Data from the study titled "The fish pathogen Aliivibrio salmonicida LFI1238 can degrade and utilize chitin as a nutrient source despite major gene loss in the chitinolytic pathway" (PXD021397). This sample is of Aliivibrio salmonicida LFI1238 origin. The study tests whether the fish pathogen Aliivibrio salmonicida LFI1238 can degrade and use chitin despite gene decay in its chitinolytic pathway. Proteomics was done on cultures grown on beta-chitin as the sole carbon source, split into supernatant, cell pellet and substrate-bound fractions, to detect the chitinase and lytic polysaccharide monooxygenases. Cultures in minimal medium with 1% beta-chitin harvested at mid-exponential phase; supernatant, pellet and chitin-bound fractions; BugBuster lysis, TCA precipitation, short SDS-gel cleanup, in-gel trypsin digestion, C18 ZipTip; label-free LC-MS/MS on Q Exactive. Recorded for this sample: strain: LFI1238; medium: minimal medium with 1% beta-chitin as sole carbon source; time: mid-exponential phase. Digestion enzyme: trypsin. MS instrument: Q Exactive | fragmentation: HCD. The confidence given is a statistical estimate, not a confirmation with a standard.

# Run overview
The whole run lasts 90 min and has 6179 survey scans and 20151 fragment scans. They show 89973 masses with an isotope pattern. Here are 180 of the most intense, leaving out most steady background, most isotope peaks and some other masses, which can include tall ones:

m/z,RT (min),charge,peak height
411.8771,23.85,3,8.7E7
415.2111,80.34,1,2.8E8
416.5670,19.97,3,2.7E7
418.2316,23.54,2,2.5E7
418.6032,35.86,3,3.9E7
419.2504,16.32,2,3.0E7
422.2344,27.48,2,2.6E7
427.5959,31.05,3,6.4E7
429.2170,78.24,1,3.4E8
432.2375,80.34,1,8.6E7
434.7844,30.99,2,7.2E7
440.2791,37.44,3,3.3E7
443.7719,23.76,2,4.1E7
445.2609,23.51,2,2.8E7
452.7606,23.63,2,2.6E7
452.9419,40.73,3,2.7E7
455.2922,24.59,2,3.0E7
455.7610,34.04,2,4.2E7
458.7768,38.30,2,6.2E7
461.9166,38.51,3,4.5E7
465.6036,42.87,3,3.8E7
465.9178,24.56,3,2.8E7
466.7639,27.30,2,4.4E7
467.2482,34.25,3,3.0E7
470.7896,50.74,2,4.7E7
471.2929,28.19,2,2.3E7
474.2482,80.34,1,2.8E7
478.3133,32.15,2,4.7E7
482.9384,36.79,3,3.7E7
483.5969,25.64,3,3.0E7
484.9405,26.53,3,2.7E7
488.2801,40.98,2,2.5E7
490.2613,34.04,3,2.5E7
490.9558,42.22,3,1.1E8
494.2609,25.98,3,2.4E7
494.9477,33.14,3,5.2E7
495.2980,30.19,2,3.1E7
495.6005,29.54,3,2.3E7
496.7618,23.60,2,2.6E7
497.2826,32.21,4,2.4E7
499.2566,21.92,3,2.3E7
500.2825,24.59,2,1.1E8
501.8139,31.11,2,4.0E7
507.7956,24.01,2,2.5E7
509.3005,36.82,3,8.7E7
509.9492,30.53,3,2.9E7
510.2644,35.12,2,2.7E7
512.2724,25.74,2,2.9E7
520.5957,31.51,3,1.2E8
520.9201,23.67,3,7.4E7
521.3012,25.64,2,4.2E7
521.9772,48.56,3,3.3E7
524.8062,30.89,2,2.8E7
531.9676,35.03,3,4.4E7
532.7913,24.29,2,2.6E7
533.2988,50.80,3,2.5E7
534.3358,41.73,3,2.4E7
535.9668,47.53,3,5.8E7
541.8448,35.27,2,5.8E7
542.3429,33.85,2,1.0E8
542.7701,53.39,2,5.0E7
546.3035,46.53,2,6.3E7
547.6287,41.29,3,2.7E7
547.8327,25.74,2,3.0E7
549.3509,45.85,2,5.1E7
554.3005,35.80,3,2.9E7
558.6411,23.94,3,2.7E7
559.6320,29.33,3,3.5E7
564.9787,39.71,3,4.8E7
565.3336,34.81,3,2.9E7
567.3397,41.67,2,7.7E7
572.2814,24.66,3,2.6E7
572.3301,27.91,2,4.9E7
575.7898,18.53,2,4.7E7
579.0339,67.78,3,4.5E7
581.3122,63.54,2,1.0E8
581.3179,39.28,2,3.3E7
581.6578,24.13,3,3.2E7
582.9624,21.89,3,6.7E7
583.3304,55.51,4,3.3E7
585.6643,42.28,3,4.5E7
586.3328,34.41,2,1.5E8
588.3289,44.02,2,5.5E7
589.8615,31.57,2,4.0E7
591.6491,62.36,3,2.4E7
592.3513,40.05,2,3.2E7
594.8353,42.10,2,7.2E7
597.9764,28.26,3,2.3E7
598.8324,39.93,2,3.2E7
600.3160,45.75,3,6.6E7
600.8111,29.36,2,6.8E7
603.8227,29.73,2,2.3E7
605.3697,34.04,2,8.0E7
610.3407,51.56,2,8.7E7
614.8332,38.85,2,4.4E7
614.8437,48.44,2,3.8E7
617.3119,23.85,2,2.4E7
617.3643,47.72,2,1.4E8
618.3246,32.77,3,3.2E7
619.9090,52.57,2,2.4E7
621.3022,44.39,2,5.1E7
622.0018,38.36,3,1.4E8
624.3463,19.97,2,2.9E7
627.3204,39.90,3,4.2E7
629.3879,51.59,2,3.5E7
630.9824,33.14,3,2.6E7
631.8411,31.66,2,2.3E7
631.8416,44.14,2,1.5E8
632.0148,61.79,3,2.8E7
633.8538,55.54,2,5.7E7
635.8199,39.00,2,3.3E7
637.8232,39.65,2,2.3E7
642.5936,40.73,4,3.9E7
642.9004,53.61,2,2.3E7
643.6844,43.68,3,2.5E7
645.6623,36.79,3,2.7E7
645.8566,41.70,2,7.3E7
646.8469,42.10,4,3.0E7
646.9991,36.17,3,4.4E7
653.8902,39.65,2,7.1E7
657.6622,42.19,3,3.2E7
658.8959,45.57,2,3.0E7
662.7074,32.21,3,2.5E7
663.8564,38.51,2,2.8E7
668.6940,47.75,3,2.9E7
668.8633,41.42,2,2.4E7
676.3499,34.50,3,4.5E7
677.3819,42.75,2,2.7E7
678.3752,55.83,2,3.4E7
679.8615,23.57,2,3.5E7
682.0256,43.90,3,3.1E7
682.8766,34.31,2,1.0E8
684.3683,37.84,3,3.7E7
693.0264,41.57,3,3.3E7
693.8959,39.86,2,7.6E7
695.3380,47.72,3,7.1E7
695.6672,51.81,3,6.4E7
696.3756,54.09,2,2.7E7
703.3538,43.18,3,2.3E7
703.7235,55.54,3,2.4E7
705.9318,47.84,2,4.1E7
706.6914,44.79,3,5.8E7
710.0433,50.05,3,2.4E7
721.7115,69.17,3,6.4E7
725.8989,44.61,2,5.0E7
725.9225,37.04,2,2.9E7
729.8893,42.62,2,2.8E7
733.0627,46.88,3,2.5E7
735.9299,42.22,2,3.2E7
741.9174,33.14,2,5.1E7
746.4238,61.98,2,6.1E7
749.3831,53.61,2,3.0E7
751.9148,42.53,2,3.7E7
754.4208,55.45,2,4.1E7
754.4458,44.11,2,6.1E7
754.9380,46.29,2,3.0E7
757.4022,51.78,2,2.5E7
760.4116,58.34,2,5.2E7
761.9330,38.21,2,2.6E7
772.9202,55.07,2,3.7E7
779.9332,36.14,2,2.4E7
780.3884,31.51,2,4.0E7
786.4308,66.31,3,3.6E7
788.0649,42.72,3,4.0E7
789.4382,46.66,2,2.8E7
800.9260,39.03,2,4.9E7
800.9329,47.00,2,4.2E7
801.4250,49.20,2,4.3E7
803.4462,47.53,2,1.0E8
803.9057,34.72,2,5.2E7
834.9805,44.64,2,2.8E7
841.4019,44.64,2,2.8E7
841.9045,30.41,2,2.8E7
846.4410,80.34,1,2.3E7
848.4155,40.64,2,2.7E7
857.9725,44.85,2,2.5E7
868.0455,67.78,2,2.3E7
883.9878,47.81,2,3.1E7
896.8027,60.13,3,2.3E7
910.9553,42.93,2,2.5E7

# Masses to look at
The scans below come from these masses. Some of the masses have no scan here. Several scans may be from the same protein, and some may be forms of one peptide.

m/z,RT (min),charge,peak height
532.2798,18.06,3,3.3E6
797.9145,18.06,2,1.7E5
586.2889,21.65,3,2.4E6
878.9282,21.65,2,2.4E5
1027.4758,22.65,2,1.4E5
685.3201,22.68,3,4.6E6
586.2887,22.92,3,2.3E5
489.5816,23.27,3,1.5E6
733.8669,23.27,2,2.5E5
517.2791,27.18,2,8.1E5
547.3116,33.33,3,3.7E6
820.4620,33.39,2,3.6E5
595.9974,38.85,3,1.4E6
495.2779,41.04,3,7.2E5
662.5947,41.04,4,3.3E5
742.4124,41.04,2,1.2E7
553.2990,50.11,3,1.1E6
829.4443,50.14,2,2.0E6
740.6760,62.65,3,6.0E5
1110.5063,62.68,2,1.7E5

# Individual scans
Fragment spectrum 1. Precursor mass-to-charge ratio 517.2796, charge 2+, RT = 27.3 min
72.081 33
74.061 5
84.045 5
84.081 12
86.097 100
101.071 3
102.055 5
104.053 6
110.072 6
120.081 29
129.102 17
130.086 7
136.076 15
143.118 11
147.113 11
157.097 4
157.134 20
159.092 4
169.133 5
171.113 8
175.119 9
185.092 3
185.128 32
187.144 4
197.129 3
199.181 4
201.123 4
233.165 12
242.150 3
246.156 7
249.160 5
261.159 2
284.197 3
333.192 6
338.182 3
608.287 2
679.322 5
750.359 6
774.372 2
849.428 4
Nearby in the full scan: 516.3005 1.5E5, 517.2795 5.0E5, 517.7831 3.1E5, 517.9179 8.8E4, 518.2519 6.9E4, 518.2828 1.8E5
Ion assignments: {"imm(V)": 72.081, "imm(K-NH3)": 84.081, "imm(L/I)": 86.097, "imm(M)": 104.053, "y1-H2O": 129.102, "y1-NH3": 130.086, "int(AV-CO)": 143.118, "y1": 147.113, "a2": 157.134, "imm(W)": 159.092, "int(AV)": 171.113, "b2": 185.128, "int(AVA)": 242.150, "b3": 284.197, "y2": 333.192, "y5": 608.287, "y6": 679.322, "y7": 750.359, "y8": 849.428}
Match: IAVAAGSMWK (99%)

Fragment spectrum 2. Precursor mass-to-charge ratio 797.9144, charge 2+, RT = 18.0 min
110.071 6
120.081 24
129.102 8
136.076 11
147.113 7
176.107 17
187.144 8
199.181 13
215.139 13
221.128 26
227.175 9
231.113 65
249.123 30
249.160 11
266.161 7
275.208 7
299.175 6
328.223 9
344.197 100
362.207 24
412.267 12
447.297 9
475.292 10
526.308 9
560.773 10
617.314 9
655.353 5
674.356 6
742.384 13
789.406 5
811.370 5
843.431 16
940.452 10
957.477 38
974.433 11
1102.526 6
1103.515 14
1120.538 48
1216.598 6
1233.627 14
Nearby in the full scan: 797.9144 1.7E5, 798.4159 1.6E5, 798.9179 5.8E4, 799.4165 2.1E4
Ion assignments: {"imm(H)": 110.071, "imm(F)": 120.081, "y1-H2O": 129.102, "imm(Y)": 136.076, "y1": 147.113, "int(TL-CO)": 187.144, "int(LL-CO)": 199.181, "int(TL)": 215.139, "a2": 221.128, "int(LL)": 227.175, "b2-H2O": 231.113, "b2": 249.123, "int(HK)": 266.161, "y2": 275.208, "int(TLL)": 328.223, "b3-H2O": 344.197, "b3": 362.207, "y3": 412.267, "a4": 447.297, "b4": 475.292, "y4": 526.308, "y9(2+)": 560.773, "y10(2+)": 617.314, "y5": 655.353, "y6": 742.384, "precursor-NH3(2+)": 789.406, "y7": 843.431, "y8-NH3": 940.452, "y8": 957.477, "y9-H2O": 1102.526, "y9-NH3": 1103.515, "y9": 1120.538, "y10-NH3": 1216.598, "y10": 1233.627}
Match: FTLLYNTSENHKK (99%)

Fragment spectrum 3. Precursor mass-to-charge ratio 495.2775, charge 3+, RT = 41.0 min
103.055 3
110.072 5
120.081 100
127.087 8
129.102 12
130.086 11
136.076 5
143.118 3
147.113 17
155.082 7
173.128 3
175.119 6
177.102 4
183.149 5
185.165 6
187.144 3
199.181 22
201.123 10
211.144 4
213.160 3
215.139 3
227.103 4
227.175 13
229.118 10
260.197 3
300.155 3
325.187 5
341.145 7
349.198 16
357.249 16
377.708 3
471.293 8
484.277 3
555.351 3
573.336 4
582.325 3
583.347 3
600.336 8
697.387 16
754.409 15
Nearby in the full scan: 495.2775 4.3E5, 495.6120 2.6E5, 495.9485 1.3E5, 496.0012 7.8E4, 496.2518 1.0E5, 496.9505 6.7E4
Ion assignments: {"imm(F)": 120.081, "int(GP-CO)": 127.087, "y1-H2O": 129.102, "y1-NH3": 130.086, "y1": 147.113, "int(GP)": 155.082, "int(PL-CO)": 183.149, "int(LV-CO)": 185.165, "a2": 199.181, "int(VE-CO)": 201.123, "int(PL)": 211.144, "int(LV)": 213.160, "int(PE)": 227.103, "b2": 227.175, "int(VE)": 229.118, "y2": 260.197, "int(VEA)": 300.155, "int(NPL)": 325.187, "int(PEN)": 341.145, "y6(2+)": 349.198, "y3": 357.249, "y7(2+)": 377.708, "y4": 471.293, "a6": 555.351, "y5-H2O": 582.325, "b6": 583.347, "y5": 600.336, "y6": 697.387, "y7": 754.409}
Match: LLVEAGFGPENPLK (99%)

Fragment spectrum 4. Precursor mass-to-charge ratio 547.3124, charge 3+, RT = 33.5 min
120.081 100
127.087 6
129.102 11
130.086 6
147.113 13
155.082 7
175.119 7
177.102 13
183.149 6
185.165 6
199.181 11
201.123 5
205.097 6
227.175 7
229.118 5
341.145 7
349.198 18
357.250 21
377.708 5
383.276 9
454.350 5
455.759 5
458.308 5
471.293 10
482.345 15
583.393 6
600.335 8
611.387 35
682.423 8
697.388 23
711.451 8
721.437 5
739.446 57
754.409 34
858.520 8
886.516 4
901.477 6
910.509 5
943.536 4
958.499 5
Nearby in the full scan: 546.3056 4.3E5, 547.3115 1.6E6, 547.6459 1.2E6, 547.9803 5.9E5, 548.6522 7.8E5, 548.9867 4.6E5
Compared with scan 3, the neutral mass is about 156.10 Da heavier. Recurring here: scan 3's y1, y3, y4, y5, y6, y6(2+), y7 and y7(2+). Moved by the same mass: that scan's b2 to 383.276 (b3 here), b6 to 739.446 (b7 here).
Ion assignments: {"imm(F)": 120.081, "b2-NH3(2+)": 127.087, "y1-H2O": 129.102, "y1-NH3": 130.086, "y1": 147.113, "int(GP)": 155.082, "int(GF-CO)": 177.102, "int(LL-CO)": 199.181, "int(VE-CO)": 201.123, "int(GF)": 205.097, "int(LL)": 227.175, "int(VE)": 229.118, "int(PEN)": 341.145, "y6(2+)": 349.198, "y3": 357.250, "y7(2+)": 377.708, "b3": 383.276, "a4": 454.350, "y4": 471.293, "b4": 482.345, "a5": 583.393, "y5": 600.335, "b5": 611.387, "b6": 682.423, "y6": 697.388, "a7": 711.451, "b7-H2O": 721.437, "b7": 739.446, "y7": 754.409, "a8": 858.520, "b8": 886.516, "y8": 901.477, "b9": 943.536, "y9": 958.499}
Match: RLLVEAGFGPENPLK (99%)

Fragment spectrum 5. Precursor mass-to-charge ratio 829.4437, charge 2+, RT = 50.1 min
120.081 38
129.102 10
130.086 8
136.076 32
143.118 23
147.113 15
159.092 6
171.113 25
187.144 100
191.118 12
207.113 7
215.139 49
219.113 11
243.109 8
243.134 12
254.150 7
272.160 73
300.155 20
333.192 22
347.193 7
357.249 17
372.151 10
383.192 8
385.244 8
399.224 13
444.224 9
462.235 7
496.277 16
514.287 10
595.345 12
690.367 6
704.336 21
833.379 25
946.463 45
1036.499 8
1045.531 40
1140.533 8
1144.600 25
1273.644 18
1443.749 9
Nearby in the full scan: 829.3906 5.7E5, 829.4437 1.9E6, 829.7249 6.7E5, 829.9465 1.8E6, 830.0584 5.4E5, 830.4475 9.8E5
Ion assignments: {"y1-H2O": 129.102, "y1-NH3": 130.086, "int(LG-CO)": 143.118, "y1": 147.113, "imm(W)": 159.092, "int(LG)": 171.113, "a2": 187.144, "b2": 215.139, "int(NQ)": 243.109, "int(LE)": 243.134, "b3-H2O": 254.150, "b3": 272.160, "int(GLE)": 300.155, "y2": 333.192, "a4": 357.249, "int(ENQ)": 372.151, "b4": 385.244, "int(GLEV)": 399.224, "y3-H2O": 444.224, "y3": 462.235, "b5-H2O": 496.277, "b5": 514.287, "b6-H2O": 595.345, "y5": 704.336, "y6": 833.379, "y7": 946.463, "y8": 1045.531, "y9": 1144.600, "y10": 1273.644, "y12": 1443.749}
Match: TLGLEVVLENQEWK (99%)
Likely co-fragmented peptide: AFLVDEHAADAFYSMQTELAEK, charge 3, m/z 829.39; its peaks: b2 219.113, y3 347.193, y6 690.367, y9 1036.499, b11 1140.533

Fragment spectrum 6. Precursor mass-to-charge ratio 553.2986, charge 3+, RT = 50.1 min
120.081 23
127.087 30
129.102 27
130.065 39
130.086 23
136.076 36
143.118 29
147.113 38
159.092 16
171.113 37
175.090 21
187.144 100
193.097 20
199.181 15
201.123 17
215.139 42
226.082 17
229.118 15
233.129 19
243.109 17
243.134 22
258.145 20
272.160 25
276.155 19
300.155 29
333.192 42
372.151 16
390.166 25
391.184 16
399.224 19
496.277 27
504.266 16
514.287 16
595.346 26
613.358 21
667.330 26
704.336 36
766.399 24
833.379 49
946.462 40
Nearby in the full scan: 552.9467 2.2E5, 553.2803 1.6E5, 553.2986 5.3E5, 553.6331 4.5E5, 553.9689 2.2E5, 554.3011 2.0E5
Same neutral mass as scan 5, in a different charge state and at about the same time. The peaks in common include scan 5's b2, b3, b5, y1, y2, y5, y6 and y7.
Ion assignments: {"y1-H2O": 129.102, "y1-NH3": 130.086, "int(LG-CO)": 143.118, "y1": 147.113, "imm(W)": 159.092, "int(LG)": 171.113, "a2": 187.144, "int(EV-CO)": 201.123, "b2": 215.139, "int(EV)": 229.118, "int(NQ)": 243.109, "int(LE)": 243.134, "b3": 272.160, "int(GLE)": 300.155, "y2": 333.192, "int(ENQ)": 372.151, "int(GLEV)": 399.224, "b5-H2O": 496.277, "b5": 514.287, "b6-H2O": 595.346, "b6": 613.358, "y5": 704.336, "y6": 833.379, "y7": 946.462}
Match: TLGLEVVLENQEWK (99%)

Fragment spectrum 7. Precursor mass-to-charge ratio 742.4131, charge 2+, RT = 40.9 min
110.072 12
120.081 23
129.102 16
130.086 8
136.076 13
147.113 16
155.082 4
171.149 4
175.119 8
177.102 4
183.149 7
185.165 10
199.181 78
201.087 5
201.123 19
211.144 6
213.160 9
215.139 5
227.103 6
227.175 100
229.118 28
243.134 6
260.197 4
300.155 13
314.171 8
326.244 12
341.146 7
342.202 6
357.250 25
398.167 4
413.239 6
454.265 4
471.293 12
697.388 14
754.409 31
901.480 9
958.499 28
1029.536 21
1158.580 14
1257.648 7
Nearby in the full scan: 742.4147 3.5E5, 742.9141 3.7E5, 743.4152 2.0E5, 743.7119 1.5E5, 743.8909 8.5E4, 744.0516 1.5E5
Same neutral mass as scan 3, at another charge and at about the same time. Recurring here: scan 3's b2, y1, y2, y3, y4, y6 and y7.
Ion assignments: {"imm(F)": 120.081, "y1-H2O": 129.102, "y1-NH3": 130.086, "y1": 147.113, "int(GP)": 155.082, "int(PL-CO)": 183.149, "int(LV-CO)": 185.165, "a2": 199.181, "int(EA)": 201.087, "int(VE-CO)": 201.123, "int(PL)": 211.144, "int(LV)": 213.160, "int(PE)": 227.103, "b2": 227.175, "int(VE)": 229.118, "y2": 260.197, "int(VEA)": 300.155, "b3": 326.244, "int(PEN)": 341.146, "int(LVE)": 342.202, "y3": 357.250, "int(GPEN)": 398.167, "int(LVEA)": 413.239, "y4-NH3": 454.265, "y4": 471.293, "y6": 697.388, "y7": 754.409, "y8": 901.480, "y9": 958.499, "y10": 1029.536, "y11": 1158.580, "y12": 1257.648}
Match: LLVEAGFGPENPLK (99%)

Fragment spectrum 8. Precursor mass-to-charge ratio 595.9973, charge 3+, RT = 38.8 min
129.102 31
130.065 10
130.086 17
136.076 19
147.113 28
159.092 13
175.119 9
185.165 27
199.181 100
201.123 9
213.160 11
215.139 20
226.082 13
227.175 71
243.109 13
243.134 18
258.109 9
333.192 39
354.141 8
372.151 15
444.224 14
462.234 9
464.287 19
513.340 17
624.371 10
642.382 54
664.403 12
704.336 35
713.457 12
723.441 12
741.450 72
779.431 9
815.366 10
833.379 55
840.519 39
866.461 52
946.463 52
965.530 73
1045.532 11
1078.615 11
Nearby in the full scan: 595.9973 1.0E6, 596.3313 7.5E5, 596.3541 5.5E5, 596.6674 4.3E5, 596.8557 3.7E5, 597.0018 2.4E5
Compared with scan 6, the neutral mass is about 128.10 Da heavier. Shared peaks include that scan's y1, y2, y5, y6 and y7. Moved by the same mass: that scan's b5 to 642.382 (b6 here), b6 to 741.450 (b7 here).
Ion assignments: {"y1-H2O": 129.102, "y1-NH3": 130.086, "y1": 147.113, "imm(W)": 159.092, "int(VL-CO)": 185.165, "int(VL)": 213.160, "int(TL)": 215.139, "int(NQ)": 243.109, "int(LE)": 243.134, "int(QE)": 258.109, "y2": 333.192, "int(ENQ-H2O)": 354.141, "int(ENQ)": 372.151, "y3-H2O": 444.224, "y3": 462.234, "b5": 513.340, "b6-H2O": 624.371, "b6": 642.382, "y5": 704.336, "a7": 713.457, "b7-H2O": 723.441, "b7": 741.450, "y6-H2O": 815.366, "y6": 833.379, "b8": 840.519, "y7": 946.463, "y8": 1045.532}
Match: KTLGLEVVLENQEWK (99%)

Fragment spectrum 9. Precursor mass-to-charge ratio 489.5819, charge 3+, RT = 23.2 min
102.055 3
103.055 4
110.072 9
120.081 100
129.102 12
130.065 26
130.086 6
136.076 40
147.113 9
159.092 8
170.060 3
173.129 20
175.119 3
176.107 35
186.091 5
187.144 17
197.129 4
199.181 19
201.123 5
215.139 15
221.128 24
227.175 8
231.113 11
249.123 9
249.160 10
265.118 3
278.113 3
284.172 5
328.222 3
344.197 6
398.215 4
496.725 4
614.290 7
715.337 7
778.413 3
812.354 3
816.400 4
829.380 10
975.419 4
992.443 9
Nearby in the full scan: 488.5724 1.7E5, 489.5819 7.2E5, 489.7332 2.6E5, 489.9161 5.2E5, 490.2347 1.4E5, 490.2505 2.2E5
Relative to scan 2, the neutral mass is about 128.09 Da lighter. Recurring here: scan 2's b2 and y1. Moved by the same mass: scan 2's y3 to 284.172 (y2 here), y4 to 398.215 (y3 here), y6 to 614.290 (y5 here), y7 to 715.337 (y6 here), y8 to 829.380 (y7 here).
Ion assignments: {"imm(E)": 102.055, "imm(H)": 110.072, "imm(F)": 120.081, "y1-H2O": 129.102, "y1-NH3": 130.086, "imm(Y)": 136.076, "y1": 147.113, "int(TL-CO)": 187.144, "int(TL-H2O)": 197.129, "int(LL-CO)": 199.181, "int(TL)": 215.139, "a2": 221.128, "int(LL)": 227.175, "b2-H2O": 231.113, "b2": 249.123, "int(YN)": 278.113, "y2": 284.172, "int(TLL)": 328.222, "b3-H2O": 344.197, "y3": 398.215, "y8(2+)": 496.725, "y5": 614.290, "y6": 715.337, "y7-NH3": 812.354, "y7": 829.380, "y8-NH3": 975.419, "y8": 992.443}
Match: FTLLYNTSENHK (99%)

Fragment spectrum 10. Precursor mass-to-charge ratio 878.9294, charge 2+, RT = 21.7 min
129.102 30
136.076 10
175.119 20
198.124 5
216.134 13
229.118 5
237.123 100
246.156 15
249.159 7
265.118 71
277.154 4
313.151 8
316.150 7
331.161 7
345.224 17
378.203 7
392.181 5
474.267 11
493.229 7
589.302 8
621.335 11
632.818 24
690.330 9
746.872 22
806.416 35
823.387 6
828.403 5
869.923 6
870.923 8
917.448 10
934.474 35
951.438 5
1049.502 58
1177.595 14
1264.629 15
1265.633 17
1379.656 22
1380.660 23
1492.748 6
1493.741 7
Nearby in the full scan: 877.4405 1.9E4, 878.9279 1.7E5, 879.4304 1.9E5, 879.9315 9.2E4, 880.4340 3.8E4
Ion assignments: {"imm(Y)": 136.076, "y1": 175.119, "int(SK-H2O)": 198.124, "int(SK)": 216.134, "int(LD)": 229.118, "a2": 237.123, "y2": 246.156, "int(YL-CO)": 249.159, "b2": 265.118, "int(YL)": 277.154, "int(DSK-H2O)": 313.151, "int(LDS)": 316.150, "int(DSK)": 331.161, "y3": 345.224, "b3": 378.203, "int(YLD)": 392.181, "y4": 474.267, "b4": 493.229, "y10(2+)": 589.302, "y5": 621.335, "y11(2+)": 632.818, "y12(2+)": 690.330, "y13(2+)": 746.872, "y7": 806.416, "b7": 823.387, "y14(2+)": 828.403, "precursor-H2O(2+)": 869.923, "y8-NH3": 917.448, "y8": 934.474, "b8": 951.438, "y9": 1049.502, "y10": 1177.595, "y11": 1264.629, "y11 isotope": 1265.633, "y12": 1379.656, "y12 isotope": 1380.660, "y13": 1492.748, "y13 isotope": 1493.741}
Match: TYLDSKDQGQFEVAR (99%)

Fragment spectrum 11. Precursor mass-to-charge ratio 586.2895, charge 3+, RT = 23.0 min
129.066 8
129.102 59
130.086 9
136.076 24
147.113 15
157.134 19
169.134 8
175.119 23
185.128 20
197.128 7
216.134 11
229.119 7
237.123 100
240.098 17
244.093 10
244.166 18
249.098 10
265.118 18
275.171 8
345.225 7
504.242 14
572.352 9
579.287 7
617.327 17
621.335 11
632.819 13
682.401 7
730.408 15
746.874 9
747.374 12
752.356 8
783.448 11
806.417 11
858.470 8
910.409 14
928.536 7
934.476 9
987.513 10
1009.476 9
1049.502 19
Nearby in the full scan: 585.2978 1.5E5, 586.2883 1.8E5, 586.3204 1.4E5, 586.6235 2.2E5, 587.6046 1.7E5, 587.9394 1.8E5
The same neutral mass as scan 10, at another charge. Shared peaks include that scan's y1, y3, y5, y7, y8, y9, y11(2+) and y13(2+).
Ion assignments: {"imm(Y)": 136.076, "y1": 175.119, "a2": 237.123, "b2": 265.118, "y3": 345.225, "y5": 621.335, "y11(2+)": 632.819, "y13(2+)": 746.874, "y13(2+) isotope": 747.374, "y7": 806.417, "y8": 934.476, "y9": 1049.502}
Match: TYLDSKDQGQFEVAR (99%)
Likely co-fragmented peptide: LAEQLLNDGAK, charge 2, m/z 586.32; its peaks: y1 147.113, b2 185.128, y3 275.171, y5 504.242, y6 617.327, y7 730.408, y8 858.470, y9 987.513

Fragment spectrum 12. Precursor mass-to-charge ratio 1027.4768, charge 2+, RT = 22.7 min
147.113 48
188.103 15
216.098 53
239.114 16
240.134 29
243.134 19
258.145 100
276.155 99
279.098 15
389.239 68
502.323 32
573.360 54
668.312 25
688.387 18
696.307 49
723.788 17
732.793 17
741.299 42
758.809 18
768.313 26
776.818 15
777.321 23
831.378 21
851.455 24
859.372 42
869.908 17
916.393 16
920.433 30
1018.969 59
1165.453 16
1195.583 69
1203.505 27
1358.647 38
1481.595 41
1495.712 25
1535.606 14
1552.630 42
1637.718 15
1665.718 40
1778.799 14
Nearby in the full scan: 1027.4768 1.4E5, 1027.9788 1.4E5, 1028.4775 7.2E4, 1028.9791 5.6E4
Ion assignments: {"y1": 147.113, "a2": 188.103, "b2": 216.098, "int(IE)": 243.134, "y2-H2O": 258.145, "y2": 276.155, "int(YD)": 279.098, "y3": 389.239, "y4": 502.323, "y5": 573.360, "a7": 668.312, "y6": 688.387, "b7": 696.307, "b14-NH3(2+)": 732.793, "b14(2+)": 741.299, "b15-NH3(2+)": 768.313, "b15(2+)": 776.818, "b15(2+) isotope": 777.321, "a8": 831.378, "y7": 851.455, "b8": 859.372, "b9": 916.393, "precursor-NH3(2+)": 1018.969, "y11": 1195.583, "b12": 1203.505, "y12": 1358.647, "b14": 1481.595, "y13": 1495.712, "b15-NH3": 1535.606, "b15": 1552.630, "a16": 1637.718, "b16": 1665.718, "b17": 1778.799}
Match: NTTGGQHYGSAEYDALIEK (99%)

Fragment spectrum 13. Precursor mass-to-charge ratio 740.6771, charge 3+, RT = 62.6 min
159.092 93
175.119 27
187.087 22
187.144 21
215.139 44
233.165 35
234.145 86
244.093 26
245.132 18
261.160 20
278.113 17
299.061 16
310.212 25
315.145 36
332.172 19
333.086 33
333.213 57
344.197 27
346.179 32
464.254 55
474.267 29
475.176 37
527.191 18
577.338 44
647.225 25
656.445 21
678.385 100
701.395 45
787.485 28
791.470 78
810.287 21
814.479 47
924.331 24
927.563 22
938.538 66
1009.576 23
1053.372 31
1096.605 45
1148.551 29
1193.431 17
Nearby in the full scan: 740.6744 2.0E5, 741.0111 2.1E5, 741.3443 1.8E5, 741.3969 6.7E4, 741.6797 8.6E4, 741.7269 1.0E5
Ion assignments: {"imm(W)": 159.092, "int(LT-CO)": 187.144, "int(LT)": 215.139, "int(FL-CO)": 233.165, "y2": 234.145, "int(NE)": 244.093, "int(LM)": 245.132, "int(FL)": 261.160, "int(YN)": 278.113, "b3": 315.145, "int(C(+57.02)GD)": 333.086, "y3": 333.213, "int(TLM)": 346.179, "y4": 464.254, "b4": 475.176, "y5": 577.338, "b6": 647.225, "y6": 678.385, "y7": 791.470, "b7": 810.287, "b8": 924.331, "y8": 938.538, "y9": 1009.576, "b9": 1053.372, "y10": 1096.605, "b11-H2O": 1193.431}
Match: AGWC(+57.02)GDYNEASAFLTLMVSK (99%)

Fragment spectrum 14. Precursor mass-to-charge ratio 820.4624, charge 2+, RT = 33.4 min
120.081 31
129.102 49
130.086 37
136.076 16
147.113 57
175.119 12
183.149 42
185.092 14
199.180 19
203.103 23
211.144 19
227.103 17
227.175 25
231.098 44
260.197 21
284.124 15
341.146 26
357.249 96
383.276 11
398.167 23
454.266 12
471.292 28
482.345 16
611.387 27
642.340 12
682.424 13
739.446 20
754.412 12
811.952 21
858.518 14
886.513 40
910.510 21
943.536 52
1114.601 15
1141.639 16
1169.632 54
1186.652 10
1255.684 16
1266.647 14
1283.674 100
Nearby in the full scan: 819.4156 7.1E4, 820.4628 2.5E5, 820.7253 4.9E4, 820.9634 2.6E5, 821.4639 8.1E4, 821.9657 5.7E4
The same neutral mass as scan 4, in a different charge state and at about the same time. Shared peaks include that scan's b6, b7, b8, b9, y1, y3, y4 and y7.
Ion assignments: {"imm(F)": 120.081, "y1-H2O": 129.102, "y1-NH3": 130.086, "y1": 147.113, "int(PL-CO)": 183.149, "int(LL-CO)": 199.180, "int(PL)": 211.144, "int(PE)": 227.103, "int(LL)": 227.175, "y2": 260.197, "int(GPE)": 284.124, "int(PEN)": 341.146, "y3": 357.249, "b3": 383.276, "int(GPEN)": 398.167, "y4-NH3": 454.266, "y4": 471.292, "b4": 482.345, "b5": 611.387, "b12(2+)": 642.340, "b6": 682.424, "b7": 739.446, "y7": 754.412, "precursor-NH3(2+)": 811.952, "a8": 858.518, "b8": 886.513, "b9": 943.536, "a11": 1141.639, "b11": 1169.632, "a12": 1255.684, "b12-NH3": 1266.647, "b12": 1283.674}
Match: RLLVEAGFGPENPLK (99%)

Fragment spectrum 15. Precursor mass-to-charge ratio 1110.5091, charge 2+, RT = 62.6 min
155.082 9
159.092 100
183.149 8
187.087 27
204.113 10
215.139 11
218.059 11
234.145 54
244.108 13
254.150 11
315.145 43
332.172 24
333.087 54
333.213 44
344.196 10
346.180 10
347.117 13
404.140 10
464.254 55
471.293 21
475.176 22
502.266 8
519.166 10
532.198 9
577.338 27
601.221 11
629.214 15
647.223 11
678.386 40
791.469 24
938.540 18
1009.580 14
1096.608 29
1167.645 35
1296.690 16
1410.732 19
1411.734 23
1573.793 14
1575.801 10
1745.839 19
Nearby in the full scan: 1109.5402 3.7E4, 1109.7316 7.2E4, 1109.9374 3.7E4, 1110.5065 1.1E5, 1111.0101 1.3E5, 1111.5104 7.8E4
Same neutral mass as scan 13, at another charge and at about the same time. The peaks in common include scan 13's y3, y4, y5, y6, y7, y8, y9 and y10.
Ion assignments: {"imm(W)": 159.092, "int(LT)": 215.139, "int(C(+57.02)G)": 218.059, "y2": 234.145, "int(GW)": 244.108, "b3": 315.145, "int(C(+57.02)GD)": 333.087, "y3": 333.213, "int(TLM)": 346.180, "int(WC(+57.02))": 347.117, "int(GWC(+57.02))": 404.140, "y4": 464.254, "b4": 475.176, "int(WC(+57.02)GD)": 519.166, "b5": 532.198, "y5": 577.338, "b6-H2O": 629.214, "b6": 647.223, "y6": 678.386, "y7": 791.469, "y8": 938.540, "y9": 1009.580, "y10": 1096.608, "y11": 1167.645, "y12": 1296.690, "y13": 1410.732, "y13 isotope": 1411.734, "y14": 1573.793, "y16": 1745.839}
Match: AGWC(+57.02)GDYNEASAFLTLMVSK (99%)

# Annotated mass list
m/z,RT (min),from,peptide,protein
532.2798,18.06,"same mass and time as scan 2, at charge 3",FTLLYNTSENHKK,oppA
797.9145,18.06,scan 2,FTLLYNTSENHKK,oppA
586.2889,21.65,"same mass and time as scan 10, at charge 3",TYLDSKDQGQFEVAR,oppA
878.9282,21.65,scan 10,TYLDSKDQGQFEVAR,oppA
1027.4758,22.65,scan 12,NTTGGQHYGSAEYDALIEK,oppA
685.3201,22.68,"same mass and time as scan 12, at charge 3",NTTGGQHYGSAEYDALIEK,oppA
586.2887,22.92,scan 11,TYLDSKDQGQFEVAR,oppA
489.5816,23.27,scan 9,FTLLYNTSENHK,oppA
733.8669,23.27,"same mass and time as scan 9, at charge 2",FTLLYNTSENHK,oppA
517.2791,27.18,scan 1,IAVAAGSMWK,oppA
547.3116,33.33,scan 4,RLLVEAGFGPENPLK,oppA
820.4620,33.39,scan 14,RLLVEAGFGPENPLK,oppA
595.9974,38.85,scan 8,KTLGLEVVLENQEWK,oppA
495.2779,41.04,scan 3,LLVEAGFGPENPLK,oppA
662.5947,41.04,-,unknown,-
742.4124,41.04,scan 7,LLVEAGFGPENPLK,oppA
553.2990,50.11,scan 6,TLGLEVVLENQEWK,oppA
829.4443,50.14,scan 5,TLGLEVVLENQEWK,oppA
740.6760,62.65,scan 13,AGWC(+57.02)GDYNEASAFLTLMVSK,oppA
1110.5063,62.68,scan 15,AGWC(+57.02)GDYNEASAFLTLMVSK,oppA

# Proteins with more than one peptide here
- Scans 1, 2, 3, 4, 5, 6, 7, 8, 9, 10, 11, 12, 13, 14 and 15: 10 peptides of Oligopeptide transport system permease protein B (oppA, B6EH49). These scans cover residues 383-489 of its 554 residues.